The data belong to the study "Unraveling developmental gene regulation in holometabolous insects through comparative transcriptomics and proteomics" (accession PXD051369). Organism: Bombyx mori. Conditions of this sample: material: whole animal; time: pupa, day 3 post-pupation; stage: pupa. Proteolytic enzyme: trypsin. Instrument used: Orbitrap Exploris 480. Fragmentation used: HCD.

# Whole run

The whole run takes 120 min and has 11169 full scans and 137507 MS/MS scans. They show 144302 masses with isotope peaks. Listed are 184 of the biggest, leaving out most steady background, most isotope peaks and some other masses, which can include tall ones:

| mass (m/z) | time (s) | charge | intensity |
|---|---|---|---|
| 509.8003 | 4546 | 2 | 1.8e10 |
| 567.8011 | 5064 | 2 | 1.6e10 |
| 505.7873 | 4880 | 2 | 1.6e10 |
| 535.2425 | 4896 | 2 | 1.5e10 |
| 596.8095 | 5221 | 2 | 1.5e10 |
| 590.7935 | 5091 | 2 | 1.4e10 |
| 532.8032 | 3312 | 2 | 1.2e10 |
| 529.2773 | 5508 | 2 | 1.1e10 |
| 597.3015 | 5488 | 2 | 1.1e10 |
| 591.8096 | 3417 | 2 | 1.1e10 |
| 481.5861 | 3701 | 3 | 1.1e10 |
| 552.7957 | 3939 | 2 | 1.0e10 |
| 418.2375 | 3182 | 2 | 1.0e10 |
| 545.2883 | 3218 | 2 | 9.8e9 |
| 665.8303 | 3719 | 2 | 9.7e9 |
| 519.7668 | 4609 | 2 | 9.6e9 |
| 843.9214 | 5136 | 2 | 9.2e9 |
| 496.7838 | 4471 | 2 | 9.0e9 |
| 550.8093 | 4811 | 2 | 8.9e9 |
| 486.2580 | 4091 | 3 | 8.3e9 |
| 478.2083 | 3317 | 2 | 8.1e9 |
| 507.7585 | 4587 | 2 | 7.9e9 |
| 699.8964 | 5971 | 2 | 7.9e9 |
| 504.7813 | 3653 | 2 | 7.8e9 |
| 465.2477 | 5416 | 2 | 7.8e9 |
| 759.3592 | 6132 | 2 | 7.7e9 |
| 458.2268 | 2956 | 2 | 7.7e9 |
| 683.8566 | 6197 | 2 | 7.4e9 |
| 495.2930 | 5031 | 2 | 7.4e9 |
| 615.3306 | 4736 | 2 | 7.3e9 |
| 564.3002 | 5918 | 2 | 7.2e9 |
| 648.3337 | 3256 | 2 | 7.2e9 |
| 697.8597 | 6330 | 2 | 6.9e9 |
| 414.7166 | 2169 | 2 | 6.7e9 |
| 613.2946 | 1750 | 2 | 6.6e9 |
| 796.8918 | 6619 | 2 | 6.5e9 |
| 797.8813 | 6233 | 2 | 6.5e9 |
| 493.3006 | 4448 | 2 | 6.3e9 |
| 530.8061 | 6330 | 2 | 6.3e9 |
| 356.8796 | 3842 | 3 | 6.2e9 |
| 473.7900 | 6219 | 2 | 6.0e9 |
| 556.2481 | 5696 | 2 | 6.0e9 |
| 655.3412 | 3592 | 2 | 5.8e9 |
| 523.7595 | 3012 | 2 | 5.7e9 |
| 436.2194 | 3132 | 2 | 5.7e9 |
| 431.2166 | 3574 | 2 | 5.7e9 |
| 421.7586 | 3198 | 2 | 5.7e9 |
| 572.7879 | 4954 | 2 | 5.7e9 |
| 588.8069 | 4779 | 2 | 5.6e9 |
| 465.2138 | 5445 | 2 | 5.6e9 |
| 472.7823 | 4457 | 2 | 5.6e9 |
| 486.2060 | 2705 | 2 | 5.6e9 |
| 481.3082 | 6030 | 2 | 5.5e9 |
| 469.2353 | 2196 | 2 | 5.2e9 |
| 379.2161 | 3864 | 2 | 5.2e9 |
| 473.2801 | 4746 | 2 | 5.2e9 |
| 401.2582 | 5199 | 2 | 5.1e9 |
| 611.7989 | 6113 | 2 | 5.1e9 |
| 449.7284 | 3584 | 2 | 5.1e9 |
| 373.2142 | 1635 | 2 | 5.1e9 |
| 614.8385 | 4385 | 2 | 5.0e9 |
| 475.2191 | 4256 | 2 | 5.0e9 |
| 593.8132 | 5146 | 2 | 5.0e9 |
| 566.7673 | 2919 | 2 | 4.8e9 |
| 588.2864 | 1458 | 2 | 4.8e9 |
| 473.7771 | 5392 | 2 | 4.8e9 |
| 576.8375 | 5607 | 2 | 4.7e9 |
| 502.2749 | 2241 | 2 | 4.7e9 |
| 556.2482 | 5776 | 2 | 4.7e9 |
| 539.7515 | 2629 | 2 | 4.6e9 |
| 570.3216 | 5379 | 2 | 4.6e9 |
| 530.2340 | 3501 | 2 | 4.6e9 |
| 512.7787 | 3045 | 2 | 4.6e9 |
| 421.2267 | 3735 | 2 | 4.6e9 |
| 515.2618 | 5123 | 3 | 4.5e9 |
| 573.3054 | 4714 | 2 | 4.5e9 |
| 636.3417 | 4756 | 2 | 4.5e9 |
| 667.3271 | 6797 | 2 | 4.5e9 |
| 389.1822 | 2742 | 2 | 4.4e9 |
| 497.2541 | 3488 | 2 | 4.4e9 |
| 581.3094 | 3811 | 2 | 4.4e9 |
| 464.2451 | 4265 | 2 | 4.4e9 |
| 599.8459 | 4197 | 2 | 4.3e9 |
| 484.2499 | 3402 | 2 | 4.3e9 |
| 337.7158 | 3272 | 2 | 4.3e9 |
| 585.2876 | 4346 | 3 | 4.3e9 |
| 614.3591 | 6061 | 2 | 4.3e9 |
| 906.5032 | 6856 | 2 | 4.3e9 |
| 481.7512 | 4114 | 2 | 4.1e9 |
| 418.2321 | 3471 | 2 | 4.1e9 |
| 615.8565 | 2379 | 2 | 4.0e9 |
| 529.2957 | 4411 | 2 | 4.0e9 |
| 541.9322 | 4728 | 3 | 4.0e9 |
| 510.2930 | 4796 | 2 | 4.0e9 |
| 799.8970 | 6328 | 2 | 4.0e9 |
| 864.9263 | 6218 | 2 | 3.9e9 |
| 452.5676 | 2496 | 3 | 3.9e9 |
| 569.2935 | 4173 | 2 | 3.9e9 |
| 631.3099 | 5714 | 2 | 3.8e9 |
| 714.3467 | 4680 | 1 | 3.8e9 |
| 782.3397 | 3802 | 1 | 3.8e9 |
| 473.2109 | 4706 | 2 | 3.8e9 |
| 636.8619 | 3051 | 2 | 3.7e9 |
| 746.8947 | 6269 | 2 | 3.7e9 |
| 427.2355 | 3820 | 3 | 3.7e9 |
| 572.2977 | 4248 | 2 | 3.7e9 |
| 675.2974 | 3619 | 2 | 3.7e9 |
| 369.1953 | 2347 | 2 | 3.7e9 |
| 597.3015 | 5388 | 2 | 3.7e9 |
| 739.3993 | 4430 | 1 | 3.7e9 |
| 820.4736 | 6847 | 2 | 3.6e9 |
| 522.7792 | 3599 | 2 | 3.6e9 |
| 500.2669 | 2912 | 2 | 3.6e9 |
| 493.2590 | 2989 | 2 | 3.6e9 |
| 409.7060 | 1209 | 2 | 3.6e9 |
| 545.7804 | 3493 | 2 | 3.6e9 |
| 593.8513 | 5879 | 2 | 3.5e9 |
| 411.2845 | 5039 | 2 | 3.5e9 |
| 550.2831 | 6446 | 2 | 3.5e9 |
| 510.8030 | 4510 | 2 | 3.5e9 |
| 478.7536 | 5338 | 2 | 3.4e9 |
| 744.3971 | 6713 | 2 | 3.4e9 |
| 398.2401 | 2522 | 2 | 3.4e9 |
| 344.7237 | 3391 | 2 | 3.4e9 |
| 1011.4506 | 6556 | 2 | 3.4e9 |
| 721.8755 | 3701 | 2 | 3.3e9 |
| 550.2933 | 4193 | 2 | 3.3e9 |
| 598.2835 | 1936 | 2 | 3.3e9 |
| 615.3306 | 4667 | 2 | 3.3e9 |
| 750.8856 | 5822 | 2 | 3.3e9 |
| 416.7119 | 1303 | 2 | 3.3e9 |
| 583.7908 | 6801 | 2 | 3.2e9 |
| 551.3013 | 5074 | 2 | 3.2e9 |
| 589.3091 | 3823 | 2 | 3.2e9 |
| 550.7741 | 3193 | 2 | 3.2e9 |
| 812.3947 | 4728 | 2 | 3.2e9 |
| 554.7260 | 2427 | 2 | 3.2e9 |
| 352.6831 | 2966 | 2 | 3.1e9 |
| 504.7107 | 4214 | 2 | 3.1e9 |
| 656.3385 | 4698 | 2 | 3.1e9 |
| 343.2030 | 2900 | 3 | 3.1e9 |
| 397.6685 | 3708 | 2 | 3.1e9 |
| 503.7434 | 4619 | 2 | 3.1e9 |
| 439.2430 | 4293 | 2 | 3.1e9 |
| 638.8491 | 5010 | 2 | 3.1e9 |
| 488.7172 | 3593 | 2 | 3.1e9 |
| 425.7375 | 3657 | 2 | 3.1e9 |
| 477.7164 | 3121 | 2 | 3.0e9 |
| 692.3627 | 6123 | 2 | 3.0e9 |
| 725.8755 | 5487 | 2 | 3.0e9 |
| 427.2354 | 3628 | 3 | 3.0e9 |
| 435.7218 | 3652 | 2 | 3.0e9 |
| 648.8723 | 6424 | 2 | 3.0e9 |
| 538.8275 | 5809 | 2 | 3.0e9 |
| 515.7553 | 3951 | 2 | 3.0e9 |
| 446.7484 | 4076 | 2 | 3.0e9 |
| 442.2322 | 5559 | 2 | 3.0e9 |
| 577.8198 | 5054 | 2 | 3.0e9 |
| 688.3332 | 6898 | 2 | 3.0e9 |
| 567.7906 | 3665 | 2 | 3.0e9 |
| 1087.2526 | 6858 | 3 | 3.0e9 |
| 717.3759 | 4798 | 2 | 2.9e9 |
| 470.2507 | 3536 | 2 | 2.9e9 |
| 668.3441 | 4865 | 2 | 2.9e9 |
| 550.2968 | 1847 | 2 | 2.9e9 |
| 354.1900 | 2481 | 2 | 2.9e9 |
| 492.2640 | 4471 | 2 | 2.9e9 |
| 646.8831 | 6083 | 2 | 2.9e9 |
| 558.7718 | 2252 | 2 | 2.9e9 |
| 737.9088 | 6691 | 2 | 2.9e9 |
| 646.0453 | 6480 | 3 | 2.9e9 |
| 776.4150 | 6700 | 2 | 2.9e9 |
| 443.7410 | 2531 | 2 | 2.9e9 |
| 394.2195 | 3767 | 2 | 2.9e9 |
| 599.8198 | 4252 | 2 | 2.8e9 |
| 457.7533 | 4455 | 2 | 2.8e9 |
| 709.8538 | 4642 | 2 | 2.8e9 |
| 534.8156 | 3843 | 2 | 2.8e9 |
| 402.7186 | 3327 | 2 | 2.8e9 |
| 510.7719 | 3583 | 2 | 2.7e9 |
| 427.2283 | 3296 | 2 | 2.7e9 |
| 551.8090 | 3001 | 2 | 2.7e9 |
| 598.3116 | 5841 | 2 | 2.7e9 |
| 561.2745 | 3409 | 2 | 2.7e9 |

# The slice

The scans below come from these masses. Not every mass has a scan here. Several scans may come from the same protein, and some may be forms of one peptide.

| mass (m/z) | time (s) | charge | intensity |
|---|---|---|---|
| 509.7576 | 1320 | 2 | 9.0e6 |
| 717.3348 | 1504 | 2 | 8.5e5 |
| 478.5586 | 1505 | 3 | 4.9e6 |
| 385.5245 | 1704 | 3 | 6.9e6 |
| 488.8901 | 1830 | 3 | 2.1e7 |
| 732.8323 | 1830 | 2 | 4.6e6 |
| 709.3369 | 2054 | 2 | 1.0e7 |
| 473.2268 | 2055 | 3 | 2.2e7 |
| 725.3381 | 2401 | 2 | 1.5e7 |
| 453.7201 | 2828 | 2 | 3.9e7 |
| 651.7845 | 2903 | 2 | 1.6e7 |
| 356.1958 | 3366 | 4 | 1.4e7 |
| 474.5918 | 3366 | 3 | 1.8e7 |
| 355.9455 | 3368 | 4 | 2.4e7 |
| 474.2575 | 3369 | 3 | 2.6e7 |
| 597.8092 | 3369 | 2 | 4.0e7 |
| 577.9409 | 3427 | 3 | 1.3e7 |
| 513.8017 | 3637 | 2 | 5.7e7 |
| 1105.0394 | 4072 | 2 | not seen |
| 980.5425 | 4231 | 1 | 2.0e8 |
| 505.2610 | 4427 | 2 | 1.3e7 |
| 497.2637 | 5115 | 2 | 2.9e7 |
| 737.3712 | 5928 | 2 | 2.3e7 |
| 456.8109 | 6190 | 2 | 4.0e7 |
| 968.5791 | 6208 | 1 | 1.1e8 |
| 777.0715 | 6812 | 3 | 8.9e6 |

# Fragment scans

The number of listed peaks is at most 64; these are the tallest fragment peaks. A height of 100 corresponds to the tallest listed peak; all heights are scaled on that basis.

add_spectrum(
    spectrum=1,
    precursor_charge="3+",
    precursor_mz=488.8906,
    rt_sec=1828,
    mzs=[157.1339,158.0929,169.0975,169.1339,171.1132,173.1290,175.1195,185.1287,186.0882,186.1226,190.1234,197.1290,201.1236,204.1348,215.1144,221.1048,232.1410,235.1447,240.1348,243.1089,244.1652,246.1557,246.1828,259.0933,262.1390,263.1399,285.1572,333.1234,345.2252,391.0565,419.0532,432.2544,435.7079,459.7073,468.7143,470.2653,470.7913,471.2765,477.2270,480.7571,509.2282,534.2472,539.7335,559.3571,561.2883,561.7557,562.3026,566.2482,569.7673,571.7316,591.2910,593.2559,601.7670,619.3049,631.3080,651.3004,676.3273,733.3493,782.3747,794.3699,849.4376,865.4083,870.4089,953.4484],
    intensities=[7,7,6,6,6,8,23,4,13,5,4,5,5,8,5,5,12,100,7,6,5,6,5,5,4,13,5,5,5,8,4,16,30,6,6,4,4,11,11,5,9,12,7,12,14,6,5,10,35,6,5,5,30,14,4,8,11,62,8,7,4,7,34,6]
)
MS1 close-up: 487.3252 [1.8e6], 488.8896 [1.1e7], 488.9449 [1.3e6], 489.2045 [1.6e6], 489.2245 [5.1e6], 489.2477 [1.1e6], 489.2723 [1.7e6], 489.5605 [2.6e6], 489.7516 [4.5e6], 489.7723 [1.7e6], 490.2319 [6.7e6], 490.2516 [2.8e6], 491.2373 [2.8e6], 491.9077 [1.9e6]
Fragment matches: y1 +R = 175.12; y2 +G = 232.14; y3 +I = 345.23; y4 +S = 432.25; y6 +DE = 676.33; y7 +G = 733.35; y8 +H = 870.41; y8++ = 435.71; y9++ +M[Oxidation] = 509.23; y10++ +N = 566.25; y11++ +A = 601.77; y12++ +V = 651.30; b2 +YV = 263.14; y1-NH3 = 158.09; y2-NH3 = 215.11; y9-CH4SO = 953.45; y9-CH4SO++ = 477.23; y10-CH4SO++ = 534.25; y11-CH4SO++ = 569.77; y11-NH3++ = 593.26; y12-CH4SO++ = 619.30; a2 = 235.14; int. VA = 171.11; int. SI-CO = 173.13; int. AN = 186.09; int. SI = 201.12; int. VAN = 285.16; int. ANM[Oxidation] = 333.12
Suggested sequence: YVANM[Oxidation]HGDESIGR
Probability: 99%
From: Peptidase M14 domain-containing protein (A0A8R2C7K6)

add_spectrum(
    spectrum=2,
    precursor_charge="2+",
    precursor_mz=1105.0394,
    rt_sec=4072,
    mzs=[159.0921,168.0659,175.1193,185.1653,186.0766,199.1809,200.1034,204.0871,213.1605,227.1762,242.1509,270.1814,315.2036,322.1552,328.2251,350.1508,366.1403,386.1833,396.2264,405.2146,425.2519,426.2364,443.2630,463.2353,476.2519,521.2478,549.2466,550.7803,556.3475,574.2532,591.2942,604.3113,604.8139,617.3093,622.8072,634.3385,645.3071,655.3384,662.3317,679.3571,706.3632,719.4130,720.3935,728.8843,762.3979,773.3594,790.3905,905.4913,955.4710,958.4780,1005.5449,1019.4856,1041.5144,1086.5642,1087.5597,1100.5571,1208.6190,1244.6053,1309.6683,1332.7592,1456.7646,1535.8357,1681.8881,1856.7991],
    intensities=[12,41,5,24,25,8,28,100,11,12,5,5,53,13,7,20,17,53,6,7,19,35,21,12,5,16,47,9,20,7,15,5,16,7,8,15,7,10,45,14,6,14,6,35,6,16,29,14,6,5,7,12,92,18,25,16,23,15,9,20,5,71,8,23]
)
Fragment matches: y7++ = 426.24; y9 +PG = 1005.54; b2 +LL = 227.18; b3 +T = 328.23; a2 = 199.18; HexNAc-2H2O = 168.07; HexNAc-H2O = 186.08; HexNAc = 204.09; HexHexNAc = 366.14; Y0 = 1332.76; Y1 = 1535.84; Y1+Fuc = 1681.89
Suggested sequence: LLTPGQYN[Glycan:HexNAc2Hex2Fuc1]VTVK
Probability: 90%
From: Peptidase M14 domain-containing protein (A0A8R2C7K6)

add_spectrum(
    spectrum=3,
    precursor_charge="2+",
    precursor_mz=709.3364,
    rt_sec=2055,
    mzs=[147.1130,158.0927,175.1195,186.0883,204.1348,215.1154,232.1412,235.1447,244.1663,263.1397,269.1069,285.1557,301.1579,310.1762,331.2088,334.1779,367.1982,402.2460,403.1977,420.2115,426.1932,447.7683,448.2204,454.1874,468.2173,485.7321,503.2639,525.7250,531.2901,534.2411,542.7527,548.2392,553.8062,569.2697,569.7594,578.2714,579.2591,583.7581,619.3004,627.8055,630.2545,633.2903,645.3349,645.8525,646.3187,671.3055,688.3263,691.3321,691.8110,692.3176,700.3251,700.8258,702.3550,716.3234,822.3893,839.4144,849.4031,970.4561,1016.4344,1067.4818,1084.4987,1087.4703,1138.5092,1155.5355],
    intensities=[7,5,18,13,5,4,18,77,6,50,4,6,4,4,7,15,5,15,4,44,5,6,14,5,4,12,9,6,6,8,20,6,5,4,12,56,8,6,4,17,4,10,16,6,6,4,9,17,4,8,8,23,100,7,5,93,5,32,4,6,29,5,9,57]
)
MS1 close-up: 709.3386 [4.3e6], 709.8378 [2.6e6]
Fragment matches: y1 +R = 175.12; y2 +G = 232.14; y3 +V = 331.21; y4 +A = 402.25; y5 +E = 531.29; y6 +N = 645.33; y7 +G = 702.36; y8 +H = 839.41; y8++ = 420.21; y9 +M = 970.46; y9++ = 485.73; y10 +N = 1084.50; y10++ = 542.75; y11 +A = 1155.54; y11++ = 578.27; y12++ +V = 627.81; b2 +YV = 263.14; b3 +A = 334.18; b4 +N = 448.22; b5 +M = 579.26; b6 +H = 716.32; b9 +GNE = 1016.43; b10 +A = 1087.47; y1-NH3 = 158.09; y2-NH3 = 215.12; y8-NH3 = 822.39; y10-NH3 = 1067.48; y10-NH3++ = 534.24; y11-NH3 = 1138.51; y11-H2O++ = 569.27; y11-NH3++ = 569.76; a2 = 235.14; a6 = 688.33; prec-NH3++ = 700.83; int. AN = 186.09; int. MH = 269.11; int. VAN = 285.16; int. ANMH = 454.19
Suggested sequence: YVANMHGNEAVGR
Probability: 99%
From: Peptidase M14 domain-containing protein (A0A8R2C7K6)

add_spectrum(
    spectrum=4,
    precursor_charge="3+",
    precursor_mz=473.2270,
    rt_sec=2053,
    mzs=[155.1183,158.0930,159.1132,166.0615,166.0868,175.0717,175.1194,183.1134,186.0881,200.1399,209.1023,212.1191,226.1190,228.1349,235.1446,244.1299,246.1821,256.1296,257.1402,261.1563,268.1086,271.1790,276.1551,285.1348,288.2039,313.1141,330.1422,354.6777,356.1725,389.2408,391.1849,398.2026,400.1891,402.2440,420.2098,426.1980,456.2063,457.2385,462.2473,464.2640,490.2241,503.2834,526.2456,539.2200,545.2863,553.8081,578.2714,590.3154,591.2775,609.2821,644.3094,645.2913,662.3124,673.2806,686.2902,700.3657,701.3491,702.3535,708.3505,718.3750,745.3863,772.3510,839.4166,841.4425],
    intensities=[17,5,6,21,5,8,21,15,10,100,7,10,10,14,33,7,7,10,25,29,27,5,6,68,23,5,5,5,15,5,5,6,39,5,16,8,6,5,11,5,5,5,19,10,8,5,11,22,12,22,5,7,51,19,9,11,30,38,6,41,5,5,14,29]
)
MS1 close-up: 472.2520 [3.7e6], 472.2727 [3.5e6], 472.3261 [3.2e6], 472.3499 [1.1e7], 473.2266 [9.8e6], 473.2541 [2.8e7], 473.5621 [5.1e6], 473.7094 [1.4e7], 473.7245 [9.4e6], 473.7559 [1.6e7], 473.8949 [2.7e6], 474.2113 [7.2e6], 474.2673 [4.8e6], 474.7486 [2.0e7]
Same neutral mass as scan 3, in a different charge state and at about the same time. Shared peaks include that scan's y1, y4, y7, y8, y8++ and y11++.
Fragment matches: y1 +R = 175.12; y4 +AVG = 402.24; y7 +GNE = 702.35; y8 +H = 839.42; y8++ = 420.21; y11++ +ANM = 578.27; y1-NH3 = 158.09; y5-H2O++ = 257.14; a2 = 235.14
Suggested sequence: YVANMHGNEAVGR
Probability: 90%
From: Peptidase M14 domain-containing protein (A0A8R2C7K6)

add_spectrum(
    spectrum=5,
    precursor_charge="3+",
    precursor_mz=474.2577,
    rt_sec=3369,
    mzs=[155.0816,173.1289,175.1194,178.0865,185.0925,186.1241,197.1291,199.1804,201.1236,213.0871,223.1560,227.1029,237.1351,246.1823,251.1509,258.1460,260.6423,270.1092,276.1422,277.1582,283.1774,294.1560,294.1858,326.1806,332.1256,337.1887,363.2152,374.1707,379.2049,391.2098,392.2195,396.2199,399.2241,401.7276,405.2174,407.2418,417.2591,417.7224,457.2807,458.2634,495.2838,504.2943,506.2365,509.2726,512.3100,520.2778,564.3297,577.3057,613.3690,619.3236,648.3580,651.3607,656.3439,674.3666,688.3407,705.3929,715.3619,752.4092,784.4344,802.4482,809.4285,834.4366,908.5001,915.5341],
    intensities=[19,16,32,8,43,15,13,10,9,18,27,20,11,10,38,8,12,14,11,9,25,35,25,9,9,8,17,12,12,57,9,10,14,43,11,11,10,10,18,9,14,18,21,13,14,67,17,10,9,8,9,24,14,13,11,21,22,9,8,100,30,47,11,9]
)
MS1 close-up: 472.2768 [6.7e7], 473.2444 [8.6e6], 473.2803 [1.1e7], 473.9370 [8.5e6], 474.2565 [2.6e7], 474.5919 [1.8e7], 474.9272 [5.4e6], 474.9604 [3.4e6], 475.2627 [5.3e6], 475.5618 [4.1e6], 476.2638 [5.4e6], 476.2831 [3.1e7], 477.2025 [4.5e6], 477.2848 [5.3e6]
Fragment matches: y2 +FK = 294.19; y4 +PE = 520.28; y4++ = 260.64; y6 +GK = 705.39; y7 +P = 802.45; y7++ = 401.73; y8 +I = 915.53; b2 +DP = 213.09; b3 +G = 270.11; b5 +VH = 506.24; b6 +I = 619.32; y2-NH3 = 277.16; y3-H2O = 405.22; y7-H2O = 784.43; a2 = 185.09; int. PGK = 283.18; int. GVH = 294.16; int. PEF = 374.17; int. PGVH = 391.21; int. GVHI = 407.24; int. PGVHI = 504.29; int. PGKPE = 509.27; int. PGKPEF = 656.34
Suggested sequence: DPGVHIPGKPEFK
Probability: 99%
From: Peptidase M14 domain-containing protein (A0A8R2C7K6)

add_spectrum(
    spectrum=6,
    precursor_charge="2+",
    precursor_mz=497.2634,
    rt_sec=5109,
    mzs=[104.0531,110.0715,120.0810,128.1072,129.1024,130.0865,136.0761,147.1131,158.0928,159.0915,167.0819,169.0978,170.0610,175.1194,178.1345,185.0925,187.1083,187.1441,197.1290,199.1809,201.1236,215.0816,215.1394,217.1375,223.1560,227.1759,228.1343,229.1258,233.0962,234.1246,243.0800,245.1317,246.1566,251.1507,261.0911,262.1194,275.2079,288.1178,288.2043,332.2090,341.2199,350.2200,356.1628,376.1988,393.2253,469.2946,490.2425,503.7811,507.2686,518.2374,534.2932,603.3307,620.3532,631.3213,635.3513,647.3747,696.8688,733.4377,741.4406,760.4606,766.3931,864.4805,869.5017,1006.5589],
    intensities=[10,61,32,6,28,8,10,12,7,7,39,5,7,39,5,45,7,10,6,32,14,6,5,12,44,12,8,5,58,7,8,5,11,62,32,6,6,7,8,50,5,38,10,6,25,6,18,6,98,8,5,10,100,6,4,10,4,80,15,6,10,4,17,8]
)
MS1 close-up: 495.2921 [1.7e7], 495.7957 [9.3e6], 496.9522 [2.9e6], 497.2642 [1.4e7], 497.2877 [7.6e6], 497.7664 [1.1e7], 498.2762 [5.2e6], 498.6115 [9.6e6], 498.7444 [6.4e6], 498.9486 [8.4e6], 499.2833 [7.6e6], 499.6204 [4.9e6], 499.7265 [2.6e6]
Fragment matches: y1 +R = 175.12; y2 +A = 246.16; y3 +F = 393.23; y4 +N = 507.27; y5 +L = 620.35; y6 +L = 733.44; y7 +M = 864.48; b2 +EM = 261.09; y1-NH3 = 158.09; y3-NH3 = 376.20; y4-NH3 = 490.24; y5-NH3 = 603.33; b2-H2O = 243.08; b3-H2O = 356.16; a2 = 233.10; int. LL-CO = 199.18; int. ML-CO = 217.14; int. LL = 227.18; int. LN = 228.13; int. NF-CO = 234.12; int. ML = 245.13; int. NF = 262.12; int. LLN = 341.22; imm M = 104.05; imm F = 120.08
Suggested sequence: EMLLNFAR
Probability: 99%
From: Peptidase M14 domain-containing protein (A0A8R2C7K6)

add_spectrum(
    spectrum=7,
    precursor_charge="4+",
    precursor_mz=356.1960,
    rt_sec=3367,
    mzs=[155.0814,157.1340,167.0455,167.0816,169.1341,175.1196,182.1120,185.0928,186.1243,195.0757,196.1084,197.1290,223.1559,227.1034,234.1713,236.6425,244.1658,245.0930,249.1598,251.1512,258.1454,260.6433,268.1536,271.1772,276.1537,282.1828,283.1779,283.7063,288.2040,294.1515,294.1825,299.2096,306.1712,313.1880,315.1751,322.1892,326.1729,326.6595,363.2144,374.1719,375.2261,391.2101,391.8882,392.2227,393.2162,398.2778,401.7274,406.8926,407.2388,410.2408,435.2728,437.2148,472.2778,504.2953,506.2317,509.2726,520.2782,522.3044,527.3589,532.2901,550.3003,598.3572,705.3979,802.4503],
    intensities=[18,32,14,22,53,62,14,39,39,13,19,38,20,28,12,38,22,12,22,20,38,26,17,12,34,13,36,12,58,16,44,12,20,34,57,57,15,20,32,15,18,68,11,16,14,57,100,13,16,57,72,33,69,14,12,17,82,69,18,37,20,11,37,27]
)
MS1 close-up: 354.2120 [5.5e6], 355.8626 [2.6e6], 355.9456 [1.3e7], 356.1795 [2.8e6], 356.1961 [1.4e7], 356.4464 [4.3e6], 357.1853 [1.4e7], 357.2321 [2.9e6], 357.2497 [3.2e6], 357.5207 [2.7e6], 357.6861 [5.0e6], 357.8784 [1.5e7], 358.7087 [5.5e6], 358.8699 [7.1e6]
Fragment matches: y2 +FK = 294.18; y4 +PE = 520.28; y4++ = 260.64; y6 +GK = 705.40; y7 +P = 802.45; y7++ = 401.73; y7+++ = 268.15; b5 = 506.23; y7-NH3++ = 393.22; b2-H2O = 195.08; a2 = 185.09; int. PGK = 283.18; int. PEF = 374.17; int. PGVH = 391.21; int. GVHI = 407.24; int. PGVHI = 504.30; int. PGKPE = 509.27
Suggested sequence: DPGVHIPGKPEFK picked at isotope +1
Probability: 70%
From: Peptidase M14 domain-containing protein (A0A8R2C7K6), if the peptide is right

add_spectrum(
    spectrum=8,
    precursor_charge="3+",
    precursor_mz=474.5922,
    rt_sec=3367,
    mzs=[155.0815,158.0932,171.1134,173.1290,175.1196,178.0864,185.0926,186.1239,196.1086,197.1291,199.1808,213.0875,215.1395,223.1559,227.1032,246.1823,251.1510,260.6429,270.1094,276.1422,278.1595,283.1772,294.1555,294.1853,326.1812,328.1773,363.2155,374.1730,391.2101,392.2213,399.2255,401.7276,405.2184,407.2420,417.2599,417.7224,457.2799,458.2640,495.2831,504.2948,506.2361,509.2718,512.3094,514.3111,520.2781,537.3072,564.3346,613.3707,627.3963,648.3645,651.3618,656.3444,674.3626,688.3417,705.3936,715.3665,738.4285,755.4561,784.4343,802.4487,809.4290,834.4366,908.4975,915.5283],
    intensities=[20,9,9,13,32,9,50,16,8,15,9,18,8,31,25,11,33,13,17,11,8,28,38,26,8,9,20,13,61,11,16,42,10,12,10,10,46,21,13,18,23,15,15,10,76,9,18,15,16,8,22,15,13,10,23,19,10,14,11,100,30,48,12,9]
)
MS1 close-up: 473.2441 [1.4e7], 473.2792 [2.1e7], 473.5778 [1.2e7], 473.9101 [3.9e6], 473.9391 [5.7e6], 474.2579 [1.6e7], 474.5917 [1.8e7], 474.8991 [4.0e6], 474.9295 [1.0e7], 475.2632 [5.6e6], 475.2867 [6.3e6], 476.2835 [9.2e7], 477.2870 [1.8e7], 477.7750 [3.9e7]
Fragment matches: y2 +FK = 294.19; y4 +PE = 520.28; y4++ = 260.64; y6 +GK = 705.39; y7 +P = 802.45; y7++ = 401.73; y8 +I = 915.53; b2 +DP = 213.09; b3 +G = 270.11; b5 +VH = 506.24; y3-H2O = 405.22; y7-H2O = 784.43; a2 = 185.09; int. PGK = 283.18; int. GVH = 294.16; int. PEF = 374.17; int. PGVH = 391.21; int. GVHI = 407.24; int. PGVHI = 504.29; int. PGKPE = 509.27; int. PGKPEF = 656.34
Suggested sequence: DPGVHIPGKPEFK picked at isotope +1
Probability: 99%
From: Peptidase M14 domain-containing protein (A0A8R2C7K6)

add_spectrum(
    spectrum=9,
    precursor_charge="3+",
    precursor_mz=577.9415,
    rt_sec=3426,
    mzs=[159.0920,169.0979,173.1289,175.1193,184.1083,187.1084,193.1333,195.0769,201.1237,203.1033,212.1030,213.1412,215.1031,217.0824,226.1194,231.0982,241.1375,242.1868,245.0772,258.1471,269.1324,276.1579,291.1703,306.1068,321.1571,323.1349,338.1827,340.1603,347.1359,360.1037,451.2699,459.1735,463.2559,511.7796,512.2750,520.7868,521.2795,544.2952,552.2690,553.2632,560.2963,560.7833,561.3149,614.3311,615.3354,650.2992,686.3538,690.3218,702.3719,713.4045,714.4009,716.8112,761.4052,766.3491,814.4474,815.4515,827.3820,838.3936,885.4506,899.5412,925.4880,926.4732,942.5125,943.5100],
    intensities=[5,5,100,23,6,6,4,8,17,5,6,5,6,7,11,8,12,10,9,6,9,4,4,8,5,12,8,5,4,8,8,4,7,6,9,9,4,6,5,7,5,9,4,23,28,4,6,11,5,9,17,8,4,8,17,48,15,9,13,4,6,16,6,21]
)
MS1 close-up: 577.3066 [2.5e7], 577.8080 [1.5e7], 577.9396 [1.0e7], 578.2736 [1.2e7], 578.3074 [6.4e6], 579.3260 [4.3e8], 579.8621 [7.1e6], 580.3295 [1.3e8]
Fragment matches: y2 +EK = 276.16; y4 +NY = 553.26; y5 +H = 690.32; y6 +H = 827.38; y11++ = 716.81; y12++ +V = 766.35; b2 +SI = 201.12; y2-H2O = 258.15; y10-H2O++ = 650.30; a2 = 173.13; int. DED = 360.10; int. VDED = 459.17
Suggested sequence: SIVDEDFVHHNYEK
Probability: 90%
From: Peptidase M14 domain-containing protein (A0A8R2C7K6)
Probable co-eluting peptide: NPQTVYLYR, charge 2, m/z 577.31; its peaks: y1 = 175.12; b2 = 212.10; y2 = 338.18; b3 = 340.16; y3 = 451.27; y4 = 614.33; y5 = 713.40; y6 = 814.45; y7 = 942.51

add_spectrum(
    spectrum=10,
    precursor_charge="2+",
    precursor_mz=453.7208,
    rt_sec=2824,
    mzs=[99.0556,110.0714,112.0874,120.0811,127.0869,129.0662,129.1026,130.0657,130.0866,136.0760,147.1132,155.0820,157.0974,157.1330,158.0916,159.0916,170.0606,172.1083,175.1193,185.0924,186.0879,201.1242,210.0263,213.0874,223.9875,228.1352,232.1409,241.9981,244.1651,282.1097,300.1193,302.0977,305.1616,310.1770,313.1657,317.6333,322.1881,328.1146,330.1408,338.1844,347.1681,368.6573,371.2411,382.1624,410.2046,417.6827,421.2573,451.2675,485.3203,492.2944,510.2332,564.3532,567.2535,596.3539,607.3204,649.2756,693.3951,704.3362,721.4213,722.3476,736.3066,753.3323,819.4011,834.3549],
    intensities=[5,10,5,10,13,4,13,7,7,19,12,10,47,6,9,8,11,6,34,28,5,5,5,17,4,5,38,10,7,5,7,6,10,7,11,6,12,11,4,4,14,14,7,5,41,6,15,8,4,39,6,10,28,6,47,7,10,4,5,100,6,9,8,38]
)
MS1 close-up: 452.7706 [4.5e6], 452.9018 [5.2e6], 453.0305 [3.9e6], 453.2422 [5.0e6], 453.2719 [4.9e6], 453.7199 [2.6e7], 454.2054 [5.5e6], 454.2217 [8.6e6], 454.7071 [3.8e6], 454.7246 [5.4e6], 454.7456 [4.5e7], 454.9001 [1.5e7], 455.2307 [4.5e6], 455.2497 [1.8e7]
Fragment matches: y1 +R = 175.12; y2 +F = 322.19; y3 +V = 421.26; y4 +A = 492.29; y5 +D = 607.32; y6 +D = 722.35; y7 +P = 819.40; y7++ = 410.20; b2 +SP = 185.09; b3 +D = 300.12; y1-NH3 = 158.09; y2-NH3 = 305.16; y6-H2O = 704.34; b3-H2O = 282.11; a2 = 157.10; int. PD = 213.09; int. DDA = 302.10; int. PDD = 328.11; imm R-NH3 = 112.09; imm F = 120.08
Suggested sequence: SPDDAVFR
Probability: 99%
From: Peptidase M14 domain-containing protein (A0A8R2C7K6)

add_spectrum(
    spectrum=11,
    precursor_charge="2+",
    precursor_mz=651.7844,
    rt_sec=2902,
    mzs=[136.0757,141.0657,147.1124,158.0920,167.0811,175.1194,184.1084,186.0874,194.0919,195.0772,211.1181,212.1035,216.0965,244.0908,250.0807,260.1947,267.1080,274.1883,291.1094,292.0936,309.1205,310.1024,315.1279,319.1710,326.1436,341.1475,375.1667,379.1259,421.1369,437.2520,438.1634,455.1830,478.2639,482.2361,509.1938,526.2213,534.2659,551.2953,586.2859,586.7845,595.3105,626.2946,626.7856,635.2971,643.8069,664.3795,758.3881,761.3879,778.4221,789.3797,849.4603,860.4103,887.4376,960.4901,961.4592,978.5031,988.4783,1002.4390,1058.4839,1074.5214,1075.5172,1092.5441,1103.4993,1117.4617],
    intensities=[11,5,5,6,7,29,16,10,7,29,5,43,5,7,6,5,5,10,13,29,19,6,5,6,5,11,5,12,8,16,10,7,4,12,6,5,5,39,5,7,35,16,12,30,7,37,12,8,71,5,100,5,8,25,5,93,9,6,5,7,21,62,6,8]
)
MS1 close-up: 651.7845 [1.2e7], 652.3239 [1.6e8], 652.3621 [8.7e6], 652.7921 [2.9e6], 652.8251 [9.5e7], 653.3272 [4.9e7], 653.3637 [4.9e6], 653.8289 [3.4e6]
Fragment matches: y1 +R = 175.12; y3 +SG = 319.17; y4 +Y = 482.24; y5 +L = 595.31; y6 +Y = 758.39; y7 +E = 887.44; y8 +D = 1002.44; y9 +D = 1117.46; b2 +AN = 186.09; a2 = 158.09; imm Y = 136.08
Suggested sequence: ANDDEYLYSGR
Probability: 90%
From: Peptidase M14 domain-containing protein (A0A8R2C7K6)

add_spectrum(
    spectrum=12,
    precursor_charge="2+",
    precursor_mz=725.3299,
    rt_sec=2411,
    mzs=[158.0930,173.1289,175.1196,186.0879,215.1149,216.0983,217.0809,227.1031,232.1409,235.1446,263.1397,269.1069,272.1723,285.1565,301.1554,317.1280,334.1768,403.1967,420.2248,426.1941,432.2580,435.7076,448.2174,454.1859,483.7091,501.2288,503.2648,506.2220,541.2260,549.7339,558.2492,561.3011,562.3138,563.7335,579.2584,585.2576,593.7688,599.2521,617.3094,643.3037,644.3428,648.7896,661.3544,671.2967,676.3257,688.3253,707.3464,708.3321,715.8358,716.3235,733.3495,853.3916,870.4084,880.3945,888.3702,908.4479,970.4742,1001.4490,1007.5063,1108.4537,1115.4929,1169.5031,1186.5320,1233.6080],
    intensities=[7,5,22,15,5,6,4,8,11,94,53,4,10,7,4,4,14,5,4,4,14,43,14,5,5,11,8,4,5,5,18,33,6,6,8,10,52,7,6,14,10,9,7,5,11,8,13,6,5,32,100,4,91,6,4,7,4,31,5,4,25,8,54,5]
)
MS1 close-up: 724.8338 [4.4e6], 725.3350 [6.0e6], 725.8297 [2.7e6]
Fragment matches: y1 +R = 175.12; y2 +G = 232.14; y4 +SI = 432.26; y5 +E = 561.30; y6 +D = 676.33; y7 +G = 733.35; y8 +H = 870.41; y8++ = 435.71; y9 +M = 1001.45; y9++ = 501.23; y10 +N = 1115.49; y10++ = 558.25; y11 +A = 1186.53; y11++ = 593.77; y12++ +V = 643.30; b2 +YV = 263.14; b3 +A = 334.18; b4 +N = 448.22; b5 +M = 579.26; b6 +H = 716.32; b8 +GD = 888.37; y1-NH3 = 158.09; y2-NH3 = 215.11; y10-NH3++ = 549.73; y11-NH3 = 1169.50; y11-NH3++ = 585.26; a2 = 235.14; a4 = 420.22; a6 = 688.33; prec-H2O++ = 715.84; int. AN = 186.09; int. ES = 217.08; int. MH = 269.11; int. VAN = 285.16; int. ANM = 317.13; int. ANMH = 454.19
Suggested sequence: YVANMHGDESIGR picked at isotope +1
Probability: 90%
From: Peptidase M14 domain-containing protein (A0A8R2C7K6)

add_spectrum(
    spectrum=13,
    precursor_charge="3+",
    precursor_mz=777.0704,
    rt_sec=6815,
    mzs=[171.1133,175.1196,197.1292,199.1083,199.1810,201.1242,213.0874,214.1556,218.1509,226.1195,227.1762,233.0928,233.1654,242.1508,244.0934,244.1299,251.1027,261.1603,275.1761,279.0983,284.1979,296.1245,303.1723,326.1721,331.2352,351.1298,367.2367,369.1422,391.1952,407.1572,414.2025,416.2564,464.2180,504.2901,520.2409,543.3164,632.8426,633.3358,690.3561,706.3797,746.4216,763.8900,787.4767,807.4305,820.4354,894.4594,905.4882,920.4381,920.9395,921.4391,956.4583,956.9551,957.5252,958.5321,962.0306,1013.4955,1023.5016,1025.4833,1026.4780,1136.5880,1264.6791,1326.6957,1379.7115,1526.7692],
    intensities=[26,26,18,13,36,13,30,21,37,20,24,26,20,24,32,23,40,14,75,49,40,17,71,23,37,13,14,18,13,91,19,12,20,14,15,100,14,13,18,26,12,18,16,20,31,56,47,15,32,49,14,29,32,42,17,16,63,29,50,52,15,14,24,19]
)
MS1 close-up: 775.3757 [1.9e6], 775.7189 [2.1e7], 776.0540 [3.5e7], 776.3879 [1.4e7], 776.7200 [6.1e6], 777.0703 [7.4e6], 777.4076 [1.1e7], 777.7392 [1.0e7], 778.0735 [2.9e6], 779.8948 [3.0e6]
Fragment matches: y2 +AK = 218.15; y3 +L = 331.24; y5 +PD = 543.32; y6 +Y = 706.38; y7 +T = 807.43; y8 +S = 894.46; y9 +E = 1023.50; y10 +L = 1136.59; y11 +K = 1264.68; y11++ = 632.84; y12 +D = 1379.71; y13 +F = 1526.77; y13++ = 763.89; y14++ +L = 820.44; y16++ +GI = 905.49; y17++ +L = 962.03; b2 +YD = 279.10; b3 +Q = 407.16; b4 +L = 520.24; y2-NH3 = 201.12; a2 = 251.10; int. LG = 171.11; int. IL-CO = 199.18; int. PD = 213.09; int. QL-CO = 214.16; int. IL = 227.18; int. LF-CO = 233.17; int. QL = 242.15; int. DQ = 244.09; int. DK = 244.13; int. LF = 261.16; int. LGI = 284.20; int. PDL = 326.17; int. DQLG = 414.20
Suggested sequence: YDQLGILFDKLESTYPDLAK
Probability: 99%
From: Peptidase M14 domain-containing protein (A0A8R2C7K6)

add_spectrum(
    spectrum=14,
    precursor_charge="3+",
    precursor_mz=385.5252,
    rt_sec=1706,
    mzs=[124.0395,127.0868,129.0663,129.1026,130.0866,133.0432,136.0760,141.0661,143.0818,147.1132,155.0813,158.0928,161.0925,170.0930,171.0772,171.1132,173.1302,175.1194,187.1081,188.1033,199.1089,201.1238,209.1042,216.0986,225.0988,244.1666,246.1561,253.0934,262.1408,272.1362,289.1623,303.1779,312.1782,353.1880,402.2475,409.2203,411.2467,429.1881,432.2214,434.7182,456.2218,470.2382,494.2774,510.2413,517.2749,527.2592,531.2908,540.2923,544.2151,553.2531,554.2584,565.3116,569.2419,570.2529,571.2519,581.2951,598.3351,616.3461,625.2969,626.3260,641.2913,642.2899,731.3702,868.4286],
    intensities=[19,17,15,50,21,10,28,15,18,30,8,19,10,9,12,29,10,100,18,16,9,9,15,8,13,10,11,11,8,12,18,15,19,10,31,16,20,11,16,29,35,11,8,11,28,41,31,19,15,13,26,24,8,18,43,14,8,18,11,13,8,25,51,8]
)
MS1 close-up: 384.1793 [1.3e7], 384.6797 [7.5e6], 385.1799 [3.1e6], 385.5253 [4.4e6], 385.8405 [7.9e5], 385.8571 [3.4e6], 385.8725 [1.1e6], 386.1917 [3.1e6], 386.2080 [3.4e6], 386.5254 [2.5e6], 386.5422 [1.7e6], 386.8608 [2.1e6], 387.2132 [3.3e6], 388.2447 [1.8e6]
Fragment matches: y1 +R = 175.12; y2 +N = 289.16; y3 +L = 402.25; y4 +D = 517.27; y5 +V = 616.35; y6 +D = 731.37; y7 +H = 868.43; y7++ = 434.72; y8++ +A = 470.24; y9++ +N = 527.26; b2 +TN = 216.10; y1-NH3 = 158.09; y2-NH3 = 272.14; y5-H2O = 598.34; a2 = 188.10
Suggested sequence: TNAHDVDLNR
Probability: 99%
From: Peptidase M14 domain-containing protein (A0A8R2C7K6)

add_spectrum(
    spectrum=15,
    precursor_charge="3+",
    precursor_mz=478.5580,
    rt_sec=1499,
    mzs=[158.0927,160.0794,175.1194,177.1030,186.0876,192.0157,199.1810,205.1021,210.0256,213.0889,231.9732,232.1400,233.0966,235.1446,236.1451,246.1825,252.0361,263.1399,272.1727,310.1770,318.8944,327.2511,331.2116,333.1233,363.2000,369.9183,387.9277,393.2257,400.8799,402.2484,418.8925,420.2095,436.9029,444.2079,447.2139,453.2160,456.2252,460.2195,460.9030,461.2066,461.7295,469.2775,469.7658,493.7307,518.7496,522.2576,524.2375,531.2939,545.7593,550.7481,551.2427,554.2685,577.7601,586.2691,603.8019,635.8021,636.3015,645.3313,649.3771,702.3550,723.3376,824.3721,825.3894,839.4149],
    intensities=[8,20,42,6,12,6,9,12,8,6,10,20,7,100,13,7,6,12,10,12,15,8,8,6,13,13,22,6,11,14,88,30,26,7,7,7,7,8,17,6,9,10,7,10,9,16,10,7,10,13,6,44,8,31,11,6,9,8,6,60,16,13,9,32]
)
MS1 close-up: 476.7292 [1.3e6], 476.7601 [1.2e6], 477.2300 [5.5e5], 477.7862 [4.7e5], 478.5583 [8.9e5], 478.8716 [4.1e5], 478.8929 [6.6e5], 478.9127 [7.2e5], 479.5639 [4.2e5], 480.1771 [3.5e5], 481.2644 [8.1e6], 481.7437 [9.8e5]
Against scan 4, the neutral mass is about 15.99 Da heavier. Shared peaks include that scan's y1, y4, y7, y8 and y8++. Moved by the same mass, divided by the ion's charge: scan 4's y11++ to 586.27.
Fragment matches: y1 +R = 175.12; y2 +G = 232.14; y3 +V = 331.21; y4 +A = 402.25; y5 +E = 531.29; y6 +N = 645.33; y7 +G = 702.36; y8 +H = 839.41; y8++ = 420.21; y9++ +M[Oxidation] = 493.73; y10++ +N = 550.75; y11++ +A = 586.27; y12++ +V = 635.80; b2 +YV = 263.14; y1-NH3 = 158.09; y9-CH4SO++ = 461.73; y10-CH4SO++ = 518.75; y11-CH4SO++ = 554.27; y11-NH3++ = 577.76; y12-CH4SO++ = 603.80; a2 = 235.14; int. AN = 186.09; int. ANM[Oxidation] = 333.12; a2 M+1 = 236.15; y12++ M+1 = 636.30
Suggested sequence: YVANM[Oxidation]HGNEAVGR
Probability: 99%
From: Peptidase M14 domain-containing protein (A0A8R2C7K6)

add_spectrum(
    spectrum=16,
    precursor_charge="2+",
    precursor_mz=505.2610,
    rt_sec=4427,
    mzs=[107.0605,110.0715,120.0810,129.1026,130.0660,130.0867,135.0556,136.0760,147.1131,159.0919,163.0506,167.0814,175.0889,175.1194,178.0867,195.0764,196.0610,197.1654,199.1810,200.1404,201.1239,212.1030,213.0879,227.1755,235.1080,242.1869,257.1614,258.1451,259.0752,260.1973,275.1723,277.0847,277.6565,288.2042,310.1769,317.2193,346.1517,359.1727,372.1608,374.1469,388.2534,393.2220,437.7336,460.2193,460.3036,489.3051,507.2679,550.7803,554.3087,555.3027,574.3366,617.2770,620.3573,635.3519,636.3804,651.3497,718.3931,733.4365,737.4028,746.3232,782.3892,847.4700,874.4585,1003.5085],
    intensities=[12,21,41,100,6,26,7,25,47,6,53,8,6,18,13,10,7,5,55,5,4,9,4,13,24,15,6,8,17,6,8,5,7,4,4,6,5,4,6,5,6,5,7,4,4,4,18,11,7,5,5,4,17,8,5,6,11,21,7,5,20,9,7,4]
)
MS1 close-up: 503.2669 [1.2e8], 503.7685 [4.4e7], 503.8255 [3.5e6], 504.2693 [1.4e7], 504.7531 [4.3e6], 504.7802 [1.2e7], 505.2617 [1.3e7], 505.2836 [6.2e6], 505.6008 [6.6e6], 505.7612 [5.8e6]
Against scan 6, the neutral mass is about 16.00 Da heavier. Shared peaks include that scan's y1, y3, y4, y5 and y6. Moved by the same mass: that scan's b2 to 277.08.
Fragment matches: y1 +R = 175.12; y3 +FA = 393.22; y4 +N = 507.27; y5 +L = 620.36; y6 +L = 733.44; b2 +EM[Oxidation] = 277.08; b2-CH4SO = 213.09; b2-H2O = 259.08; b3-H2O = 372.16; imm F = 120.08
Suggested sequence: EM[Oxidation]LLNFAR
Probability: 99%
From: Peptidase M14 domain-containing protein (A0A8R2C7K6)

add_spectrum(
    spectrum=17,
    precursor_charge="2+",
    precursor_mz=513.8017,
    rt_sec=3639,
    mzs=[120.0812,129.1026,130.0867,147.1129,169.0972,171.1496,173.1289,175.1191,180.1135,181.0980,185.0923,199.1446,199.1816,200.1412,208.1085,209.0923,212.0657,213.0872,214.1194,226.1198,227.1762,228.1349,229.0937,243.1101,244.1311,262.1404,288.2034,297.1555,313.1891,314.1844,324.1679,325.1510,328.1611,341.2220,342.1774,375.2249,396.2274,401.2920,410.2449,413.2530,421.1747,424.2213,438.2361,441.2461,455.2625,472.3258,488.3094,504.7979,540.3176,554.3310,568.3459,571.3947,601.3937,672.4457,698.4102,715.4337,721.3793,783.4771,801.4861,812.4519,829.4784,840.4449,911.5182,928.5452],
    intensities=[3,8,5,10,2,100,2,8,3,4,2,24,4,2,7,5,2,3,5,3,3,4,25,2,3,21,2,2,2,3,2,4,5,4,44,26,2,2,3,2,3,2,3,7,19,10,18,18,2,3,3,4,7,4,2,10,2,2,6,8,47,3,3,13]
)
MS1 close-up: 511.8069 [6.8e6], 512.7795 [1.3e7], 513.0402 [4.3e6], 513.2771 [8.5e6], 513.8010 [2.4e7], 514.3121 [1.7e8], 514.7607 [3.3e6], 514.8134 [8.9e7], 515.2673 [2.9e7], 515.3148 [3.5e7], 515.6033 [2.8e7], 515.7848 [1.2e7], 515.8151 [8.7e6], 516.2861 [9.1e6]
Fragment matches: y1 +R = 175.12; y2 +I = 288.20; y3 +L = 401.29; y4 +A = 472.33; y5 +V = 571.39; y6 +T = 672.45; y7 +E = 801.49; b2 +QP = 226.12; y7-H2O = 783.48; b2-H2O = 208.11; b2-NH3 = 209.09; prec-H2O++ = 504.80
Suggested sequence: QPETVALIR
Probability: 90%
From: Peptidase M14 domain-containing protein (A0A8R2C7K6)

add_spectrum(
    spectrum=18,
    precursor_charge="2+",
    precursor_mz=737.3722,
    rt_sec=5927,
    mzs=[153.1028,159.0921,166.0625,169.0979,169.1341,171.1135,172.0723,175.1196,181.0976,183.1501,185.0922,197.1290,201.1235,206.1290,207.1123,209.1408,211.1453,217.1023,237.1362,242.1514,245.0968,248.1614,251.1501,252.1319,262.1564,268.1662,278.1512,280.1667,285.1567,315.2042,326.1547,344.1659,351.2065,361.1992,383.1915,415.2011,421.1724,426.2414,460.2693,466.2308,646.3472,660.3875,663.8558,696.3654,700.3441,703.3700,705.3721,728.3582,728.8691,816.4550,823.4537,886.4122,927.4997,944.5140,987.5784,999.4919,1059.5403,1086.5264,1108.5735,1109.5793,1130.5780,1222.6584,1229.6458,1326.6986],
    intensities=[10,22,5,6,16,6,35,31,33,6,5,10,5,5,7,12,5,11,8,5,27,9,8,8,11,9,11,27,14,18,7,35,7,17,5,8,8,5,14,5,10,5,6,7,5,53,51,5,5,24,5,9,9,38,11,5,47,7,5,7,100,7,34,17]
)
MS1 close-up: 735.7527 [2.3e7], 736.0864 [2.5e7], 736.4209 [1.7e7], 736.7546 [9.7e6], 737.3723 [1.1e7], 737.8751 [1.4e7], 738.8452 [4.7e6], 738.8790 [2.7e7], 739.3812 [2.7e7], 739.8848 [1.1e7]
Fragment matches: y1 +R = 175.12; y2 +W = 361.20; y3 +V = 460.27; y4 +W = 646.35; y5 +G = 703.37; y6 +I = 816.46; y7 +Q = 944.51; y8 +D = 1059.54; y9 +A = 1130.58; y10 +V = 1229.65; y11 +P = 1326.70; y11++ = 663.86; b2 +M[Oxidation]P = 245.10; b3 +V = 344.17; b4 +A = 415.20; b2-CH4SO = 181.10; b3-CH4SO = 280.17; b3-H2O = 326.15; b4-CH4SO = 351.21; b5-CH4SO = 466.23; a2 = 217.10; prec-CH4SO++ = 705.37; int. PV-CO = 169.13; int. VA = 171.11; int. PV = 197.13; int. QI = 242.15; int. PVA = 268.17; int. PVAD = 383.19; imm W = 159.09
Suggested sequence: M[Oxidation]PVADQIGWVWR
Probability: 99%
From: Peptidase M14 domain-containing protein (A0A8R2C7K6)
Probable co-eluting peptide: MAWSIADTNYFR, charge 2, m/z 737.84; its peaks: y5 = 700.34; y7 = 886.41; y8 = 999.49; y9 = 1086.53

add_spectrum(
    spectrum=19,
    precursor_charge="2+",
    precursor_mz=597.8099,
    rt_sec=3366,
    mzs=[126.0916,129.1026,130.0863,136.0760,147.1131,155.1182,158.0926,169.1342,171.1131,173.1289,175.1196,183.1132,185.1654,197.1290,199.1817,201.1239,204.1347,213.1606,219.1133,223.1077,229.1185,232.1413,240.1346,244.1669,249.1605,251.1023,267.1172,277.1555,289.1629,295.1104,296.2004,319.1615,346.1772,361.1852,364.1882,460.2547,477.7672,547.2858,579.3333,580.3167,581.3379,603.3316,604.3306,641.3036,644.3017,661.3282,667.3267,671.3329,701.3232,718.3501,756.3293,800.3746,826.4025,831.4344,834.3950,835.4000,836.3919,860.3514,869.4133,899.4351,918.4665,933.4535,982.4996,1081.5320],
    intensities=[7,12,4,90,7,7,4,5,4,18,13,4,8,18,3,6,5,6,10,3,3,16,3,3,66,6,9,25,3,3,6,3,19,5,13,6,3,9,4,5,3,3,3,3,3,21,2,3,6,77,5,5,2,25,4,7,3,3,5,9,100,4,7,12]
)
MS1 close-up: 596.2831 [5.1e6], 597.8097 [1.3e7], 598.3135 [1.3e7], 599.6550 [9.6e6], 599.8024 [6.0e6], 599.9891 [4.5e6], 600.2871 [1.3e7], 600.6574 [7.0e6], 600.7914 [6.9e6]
Fragment matches: y1 +R = 175.12; y2 +G = 232.14; y3 +E = 361.19; y4 +V = 460.25; y5 +S = 547.29; y6 +N = 661.33; y7 +G = 718.35; y8 +I = 831.43; y9 +S = 918.47; y10 +Y = 1081.53; b2 +LY = 277.16; b3 +S = 364.19; y1-NH3 = 158.09; y6-NH3 = 644.30; y7-NH3 = 701.32; b3-H2O = 346.18; a2 = 249.16; int. IG = 171.11; int. SI-CO = 173.13; int. SI-H2O = 183.11; int. SI = 201.12; int. YS-CO = 223.11; int. VE = 229.12; int. YS = 251.10; imm Y = 136.08
Suggested sequence: LYSIGNSVEGR
Probability: 99%
From: Peptidase M14 domain-containing protein (A0A8R2C7K6)

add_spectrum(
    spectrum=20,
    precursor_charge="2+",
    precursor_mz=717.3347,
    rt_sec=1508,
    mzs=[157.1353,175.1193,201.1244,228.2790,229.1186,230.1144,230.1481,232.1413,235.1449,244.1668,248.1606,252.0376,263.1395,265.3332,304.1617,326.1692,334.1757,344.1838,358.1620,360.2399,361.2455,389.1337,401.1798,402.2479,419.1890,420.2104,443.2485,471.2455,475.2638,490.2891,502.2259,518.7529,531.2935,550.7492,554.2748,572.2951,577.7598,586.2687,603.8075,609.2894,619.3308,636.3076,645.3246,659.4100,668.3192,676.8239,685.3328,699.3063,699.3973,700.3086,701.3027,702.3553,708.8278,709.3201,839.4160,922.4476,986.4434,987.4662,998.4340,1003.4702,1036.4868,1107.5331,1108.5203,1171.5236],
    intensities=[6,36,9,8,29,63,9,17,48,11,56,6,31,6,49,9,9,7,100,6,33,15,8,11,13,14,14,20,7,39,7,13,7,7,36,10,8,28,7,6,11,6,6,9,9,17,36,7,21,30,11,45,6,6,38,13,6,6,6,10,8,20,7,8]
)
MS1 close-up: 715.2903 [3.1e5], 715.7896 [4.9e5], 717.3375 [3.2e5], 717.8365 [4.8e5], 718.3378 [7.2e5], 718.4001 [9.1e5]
The same neutral mass as scan 15, in a different charge state and at about the same time. The peaks in common include that scan's y4, y5, y6, y7, y8, y8++, y10++ and y11++.
Fragment matches: y1 +R = 175.12; y2 +G = 232.14; y4 +AV = 402.25; y5 +E = 531.29; y6 +N = 645.32; y7 +G = 702.36; y8 +H = 839.42; y8++ = 420.21; y9 +M[Oxidation] = 986.44; y10++ +N = 550.75; y11 +A = 1171.52; y11++ = 586.27; b2 +YV = 263.14; b3 +A = 334.18; y7-NH3 = 685.33; y9-CH4SO = 922.45; y10-CH4SO = 1036.49; y10-CH4SO++ = 518.75; y11-CH4SO = 1107.53; y11-NH3++ = 577.76; b6-CH4SO = 668.32; a2 = 235.14; prec-NH3++ = 708.83
Suggested sequence: YVANM[Oxidation]HGNEAVGR
Probability: 99%
From: Peptidase M14 domain-containing protein (A0A8R2C7K6)

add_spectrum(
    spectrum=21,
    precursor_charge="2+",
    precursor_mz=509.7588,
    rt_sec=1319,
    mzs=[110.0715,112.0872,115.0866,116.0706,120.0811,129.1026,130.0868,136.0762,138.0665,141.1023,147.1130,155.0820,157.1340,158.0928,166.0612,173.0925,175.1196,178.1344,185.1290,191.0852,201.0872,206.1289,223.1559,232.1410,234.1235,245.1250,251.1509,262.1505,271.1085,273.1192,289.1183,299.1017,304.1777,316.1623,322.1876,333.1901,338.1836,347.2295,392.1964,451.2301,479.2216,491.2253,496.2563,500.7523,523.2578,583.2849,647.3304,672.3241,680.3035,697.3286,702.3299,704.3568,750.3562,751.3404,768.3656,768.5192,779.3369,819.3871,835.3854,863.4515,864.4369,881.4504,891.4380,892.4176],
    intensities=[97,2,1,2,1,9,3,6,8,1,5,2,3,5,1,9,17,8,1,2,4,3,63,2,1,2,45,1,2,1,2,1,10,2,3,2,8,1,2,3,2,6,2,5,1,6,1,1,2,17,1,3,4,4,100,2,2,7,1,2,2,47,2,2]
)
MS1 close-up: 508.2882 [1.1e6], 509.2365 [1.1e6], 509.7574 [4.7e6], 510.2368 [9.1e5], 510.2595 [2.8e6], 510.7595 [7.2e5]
Fragment matches: y1 +R = 175.12; y2 +S = 262.15; y3 +A = 333.19; y4 +Y = 496.26; y5 +S = 583.28; y6 +N = 697.33; y7 +A = 768.37; y8 +L = 881.45; b2 +HL = 251.15; b3 +A = 322.19; y1-NH3 = 158.09; y2-NH3 = 245.13; y3-NH3 = 316.16; y4-NH3 = 479.22; y6-NH3 = 680.30; y7-H2O = 750.36; y7-NH3 = 751.34; b3-H2O = 304.18; a2 = 223.16; prec-H2O++ = 500.75; int. LA-CO = 157.13; int. LA = 185.13; int. ANS = 273.12; imm H = 110.07; imm R-NH3 = 112.09; imm Y = 136.08
Suggested sequence: HLANSYASR
Probability: 99%
From: Peptidase M14 domain-containing protein (A0A8R2C7K6)

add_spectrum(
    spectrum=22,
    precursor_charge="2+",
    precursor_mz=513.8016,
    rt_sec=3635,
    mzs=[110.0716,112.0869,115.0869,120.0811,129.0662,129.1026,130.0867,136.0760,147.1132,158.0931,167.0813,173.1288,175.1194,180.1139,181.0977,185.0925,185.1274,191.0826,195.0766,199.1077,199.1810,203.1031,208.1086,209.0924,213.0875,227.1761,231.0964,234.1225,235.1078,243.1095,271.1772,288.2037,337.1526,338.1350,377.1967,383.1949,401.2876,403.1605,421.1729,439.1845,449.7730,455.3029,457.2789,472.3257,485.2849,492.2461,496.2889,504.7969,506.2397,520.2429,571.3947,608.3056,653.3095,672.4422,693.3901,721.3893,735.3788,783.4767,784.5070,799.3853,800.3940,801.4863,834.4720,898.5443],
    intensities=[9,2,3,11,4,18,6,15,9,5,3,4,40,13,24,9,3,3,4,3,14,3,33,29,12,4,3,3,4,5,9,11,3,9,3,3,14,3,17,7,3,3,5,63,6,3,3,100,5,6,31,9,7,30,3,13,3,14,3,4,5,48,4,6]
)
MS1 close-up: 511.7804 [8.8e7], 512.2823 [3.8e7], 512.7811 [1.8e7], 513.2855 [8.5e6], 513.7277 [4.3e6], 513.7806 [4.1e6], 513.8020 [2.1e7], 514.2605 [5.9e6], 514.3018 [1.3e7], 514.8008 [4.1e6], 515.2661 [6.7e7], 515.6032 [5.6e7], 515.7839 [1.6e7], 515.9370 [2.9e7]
The same precursor as scan 17 and at about the same time. Shared peaks include that scan's y1, y2, y3, y4, y5, y6 and y7.
Fragment matches: y1 +R = 175.12; y2 +I = 288.20; y3 +L = 401.29; y4 +A = 472.33; y5 +V = 571.39; y6 +T = 672.44; y7 +E = 801.49; y8 +P = 898.54; y8++ = 449.77; y1-NH3 = 158.09; y2-NH3 = 271.18; y4-NH3 = 455.30; y7-H2O = 783.48; b2-H2O = 208.11; b2-NH3 = 209.09; b3-H2O = 337.15; b3-NH3 = 338.14; b4-NH3 = 439.18; b6-H2O = 608.31; b7-H2O = 721.39; b8-H2O = 834.47; prec-H2O++ = 504.80; int. AL = 185.13; int. LI-CO = 199.18; int. ET-CO = 203.10; int. ET-H2O = 213.09; int. LI = 227.18; int. ET = 231.10; imm R-NH3 = 112.09
Suggested sequence: QPETVALIR
Probability: 99%
From: Peptidase M14 domain-containing protein (A0A8R2C7K6)

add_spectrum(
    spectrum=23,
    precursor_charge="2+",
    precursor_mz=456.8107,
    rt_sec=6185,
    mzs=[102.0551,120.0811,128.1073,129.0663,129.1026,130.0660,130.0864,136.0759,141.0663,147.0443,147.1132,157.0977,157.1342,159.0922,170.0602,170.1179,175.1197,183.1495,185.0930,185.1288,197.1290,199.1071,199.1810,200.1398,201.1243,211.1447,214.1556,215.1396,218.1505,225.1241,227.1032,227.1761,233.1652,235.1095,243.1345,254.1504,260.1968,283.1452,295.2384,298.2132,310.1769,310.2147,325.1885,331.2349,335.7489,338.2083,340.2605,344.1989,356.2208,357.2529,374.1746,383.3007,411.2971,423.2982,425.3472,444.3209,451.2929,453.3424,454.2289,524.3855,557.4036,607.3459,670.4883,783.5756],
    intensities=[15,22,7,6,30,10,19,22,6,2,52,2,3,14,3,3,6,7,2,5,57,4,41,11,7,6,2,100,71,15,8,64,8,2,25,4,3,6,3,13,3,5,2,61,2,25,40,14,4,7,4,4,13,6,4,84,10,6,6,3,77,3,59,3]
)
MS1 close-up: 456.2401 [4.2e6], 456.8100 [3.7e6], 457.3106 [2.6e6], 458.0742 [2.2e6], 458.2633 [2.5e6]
Fragment matches: y1 +K = 147.11; y2 +A = 218.15; y3 +L = 331.23; y4 +L = 444.32; y5 +L = 557.40; y6 +L = 670.49; y6++ = 335.75; y7 +L = 783.58; b2 +EL = 243.13; b3 +L = 356.22; y1-H2O = 129.10; y1-NH3 = 130.09; y2-H2O = 200.14; y2-NH3 = 201.12; b2-H2O = 225.12; b3-H2O = 338.21; b4-H2O = 451.29; a1 = 102.06; a2 = 215.14; int. LA-CO = 157.13; int. LA = 185.13; int. LL-CO = 199.18; int. LL = 227.18; int. LLA = 298.21; int. LLL = 340.26; int. LLLA = 411.30; int. LLLL = 453.34
Suggested sequence: ELLLLLAK
Probability: 98%
From: Peptidase M14 domain-containing protein (A0A8R2C7K6)

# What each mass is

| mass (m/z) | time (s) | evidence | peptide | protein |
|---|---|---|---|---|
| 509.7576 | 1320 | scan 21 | HLANSYASR | Peptidase M14 domain-containing protein (A0A8R2C7K6) |
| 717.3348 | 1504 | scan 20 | YVANM[Oxidation]HGNEAVGR | Peptidase M14 domain-containing protein (A0A8R2C7K6) |
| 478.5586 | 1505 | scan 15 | YVANM[Oxidation]HGNEAVGR | Peptidase M14 domain-containing protein (A0A8R2C7K6) |
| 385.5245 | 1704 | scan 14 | TNAHDVDLNR | Peptidase M14 domain-containing protein (A0A8R2C7K6) |
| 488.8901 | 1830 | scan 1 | YVANM[Oxidation]HGDESIGR | Peptidase M14 domain-containing protein (A0A8R2C7K6) |
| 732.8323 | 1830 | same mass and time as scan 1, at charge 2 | YVANM[Oxidation]HGDESIGR | Peptidase M14 domain-containing protein (A0A8R2C7K6) |
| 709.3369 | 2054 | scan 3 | YVANMHGNEAVGR | Peptidase M14 domain-containing protein (A0A8R2C7K6) |
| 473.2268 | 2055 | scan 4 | YVANMHGNEAVGR | Peptidase M14 domain-containing protein (A0A8R2C7K6) |
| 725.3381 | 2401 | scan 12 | YVANMHGDESIGR picked at isotope +1 | Peptidase M14 domain-containing protein (A0A8R2C7K6) |
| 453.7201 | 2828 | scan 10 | SPDDAVFR | Peptidase M14 domain-containing protein (A0A8R2C7K6) |
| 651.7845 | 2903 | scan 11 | ANDDEYLYSGR | Peptidase M14 domain-containing protein (A0A8R2C7K6) |
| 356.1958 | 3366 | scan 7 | DPGVHIPGKPEFK picked at isotope +1 (uncertain) | Peptidase M14 domain-containing protein (A0A8R2C7K6), if the peptide is right |
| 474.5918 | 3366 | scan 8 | DPGVHIPGKPEFK picked at isotope +1 | Peptidase M14 domain-containing protein (A0A8R2C7K6) |
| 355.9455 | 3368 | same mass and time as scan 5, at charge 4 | DPGVHIPGKPEFK | Peptidase M14 domain-containing protein (A0A8R2C7K6) |
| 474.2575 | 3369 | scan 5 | DPGVHIPGKPEFK | Peptidase M14 domain-containing protein (A0A8R2C7K6) |
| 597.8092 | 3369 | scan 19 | LYSIGNSVEGR | Peptidase M14 domain-containing protein (A0A8R2C7K6) |
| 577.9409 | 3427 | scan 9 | SIVDEDFVHHNYEK | Peptidase M14 domain-containing protein (A0A8R2C7K6) |
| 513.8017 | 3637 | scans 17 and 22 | QPETVALIR | Peptidase M14 domain-containing protein (A0A8R2C7K6) |
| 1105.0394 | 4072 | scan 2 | LLTPGQYN[Glycan:HexNAc2Hex2Fuc1]VTVK | Peptidase M14 domain-containing protein (A0A8R2C7K6) |
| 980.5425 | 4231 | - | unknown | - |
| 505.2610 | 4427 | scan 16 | EM[Oxidation]LLNFAR | Peptidase M14 domain-containing protein (A0A8R2C7K6) |
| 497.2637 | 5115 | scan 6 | EMLLNFAR | Peptidase M14 domain-containing protein (A0A8R2C7K6) |
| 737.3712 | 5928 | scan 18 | M[Oxidation]PVADQIGWVWR | Peptidase M14 domain-containing protein (A0A8R2C7K6) |
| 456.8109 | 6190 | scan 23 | ELLLLLAK | Peptidase M14 domain-containing protein (A0A8R2C7K6) |
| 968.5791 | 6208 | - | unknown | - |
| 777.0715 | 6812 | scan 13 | YDQLGILFDKLESTYPDLAK | Peptidase M14 domain-containing protein (A0A8R2C7K6) |

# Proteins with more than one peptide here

- Scans 1, 2, 3, 4, 5, 6, 8, 9, 10, 11, 12, 13, 14, 15, 16, 17, 18, 19, 20, 21, 22 and 23: 15 peptides of Peptidase M14 domain-containing protein (A0A8R2C7K6). These scans cover residues 40-70, 93-105, 183-202, 245-261, 380-391, 425-438, 476-509, 557-566, 895-902 and 1065-1076 of its 1373 residues. Scan 7 may belong here too.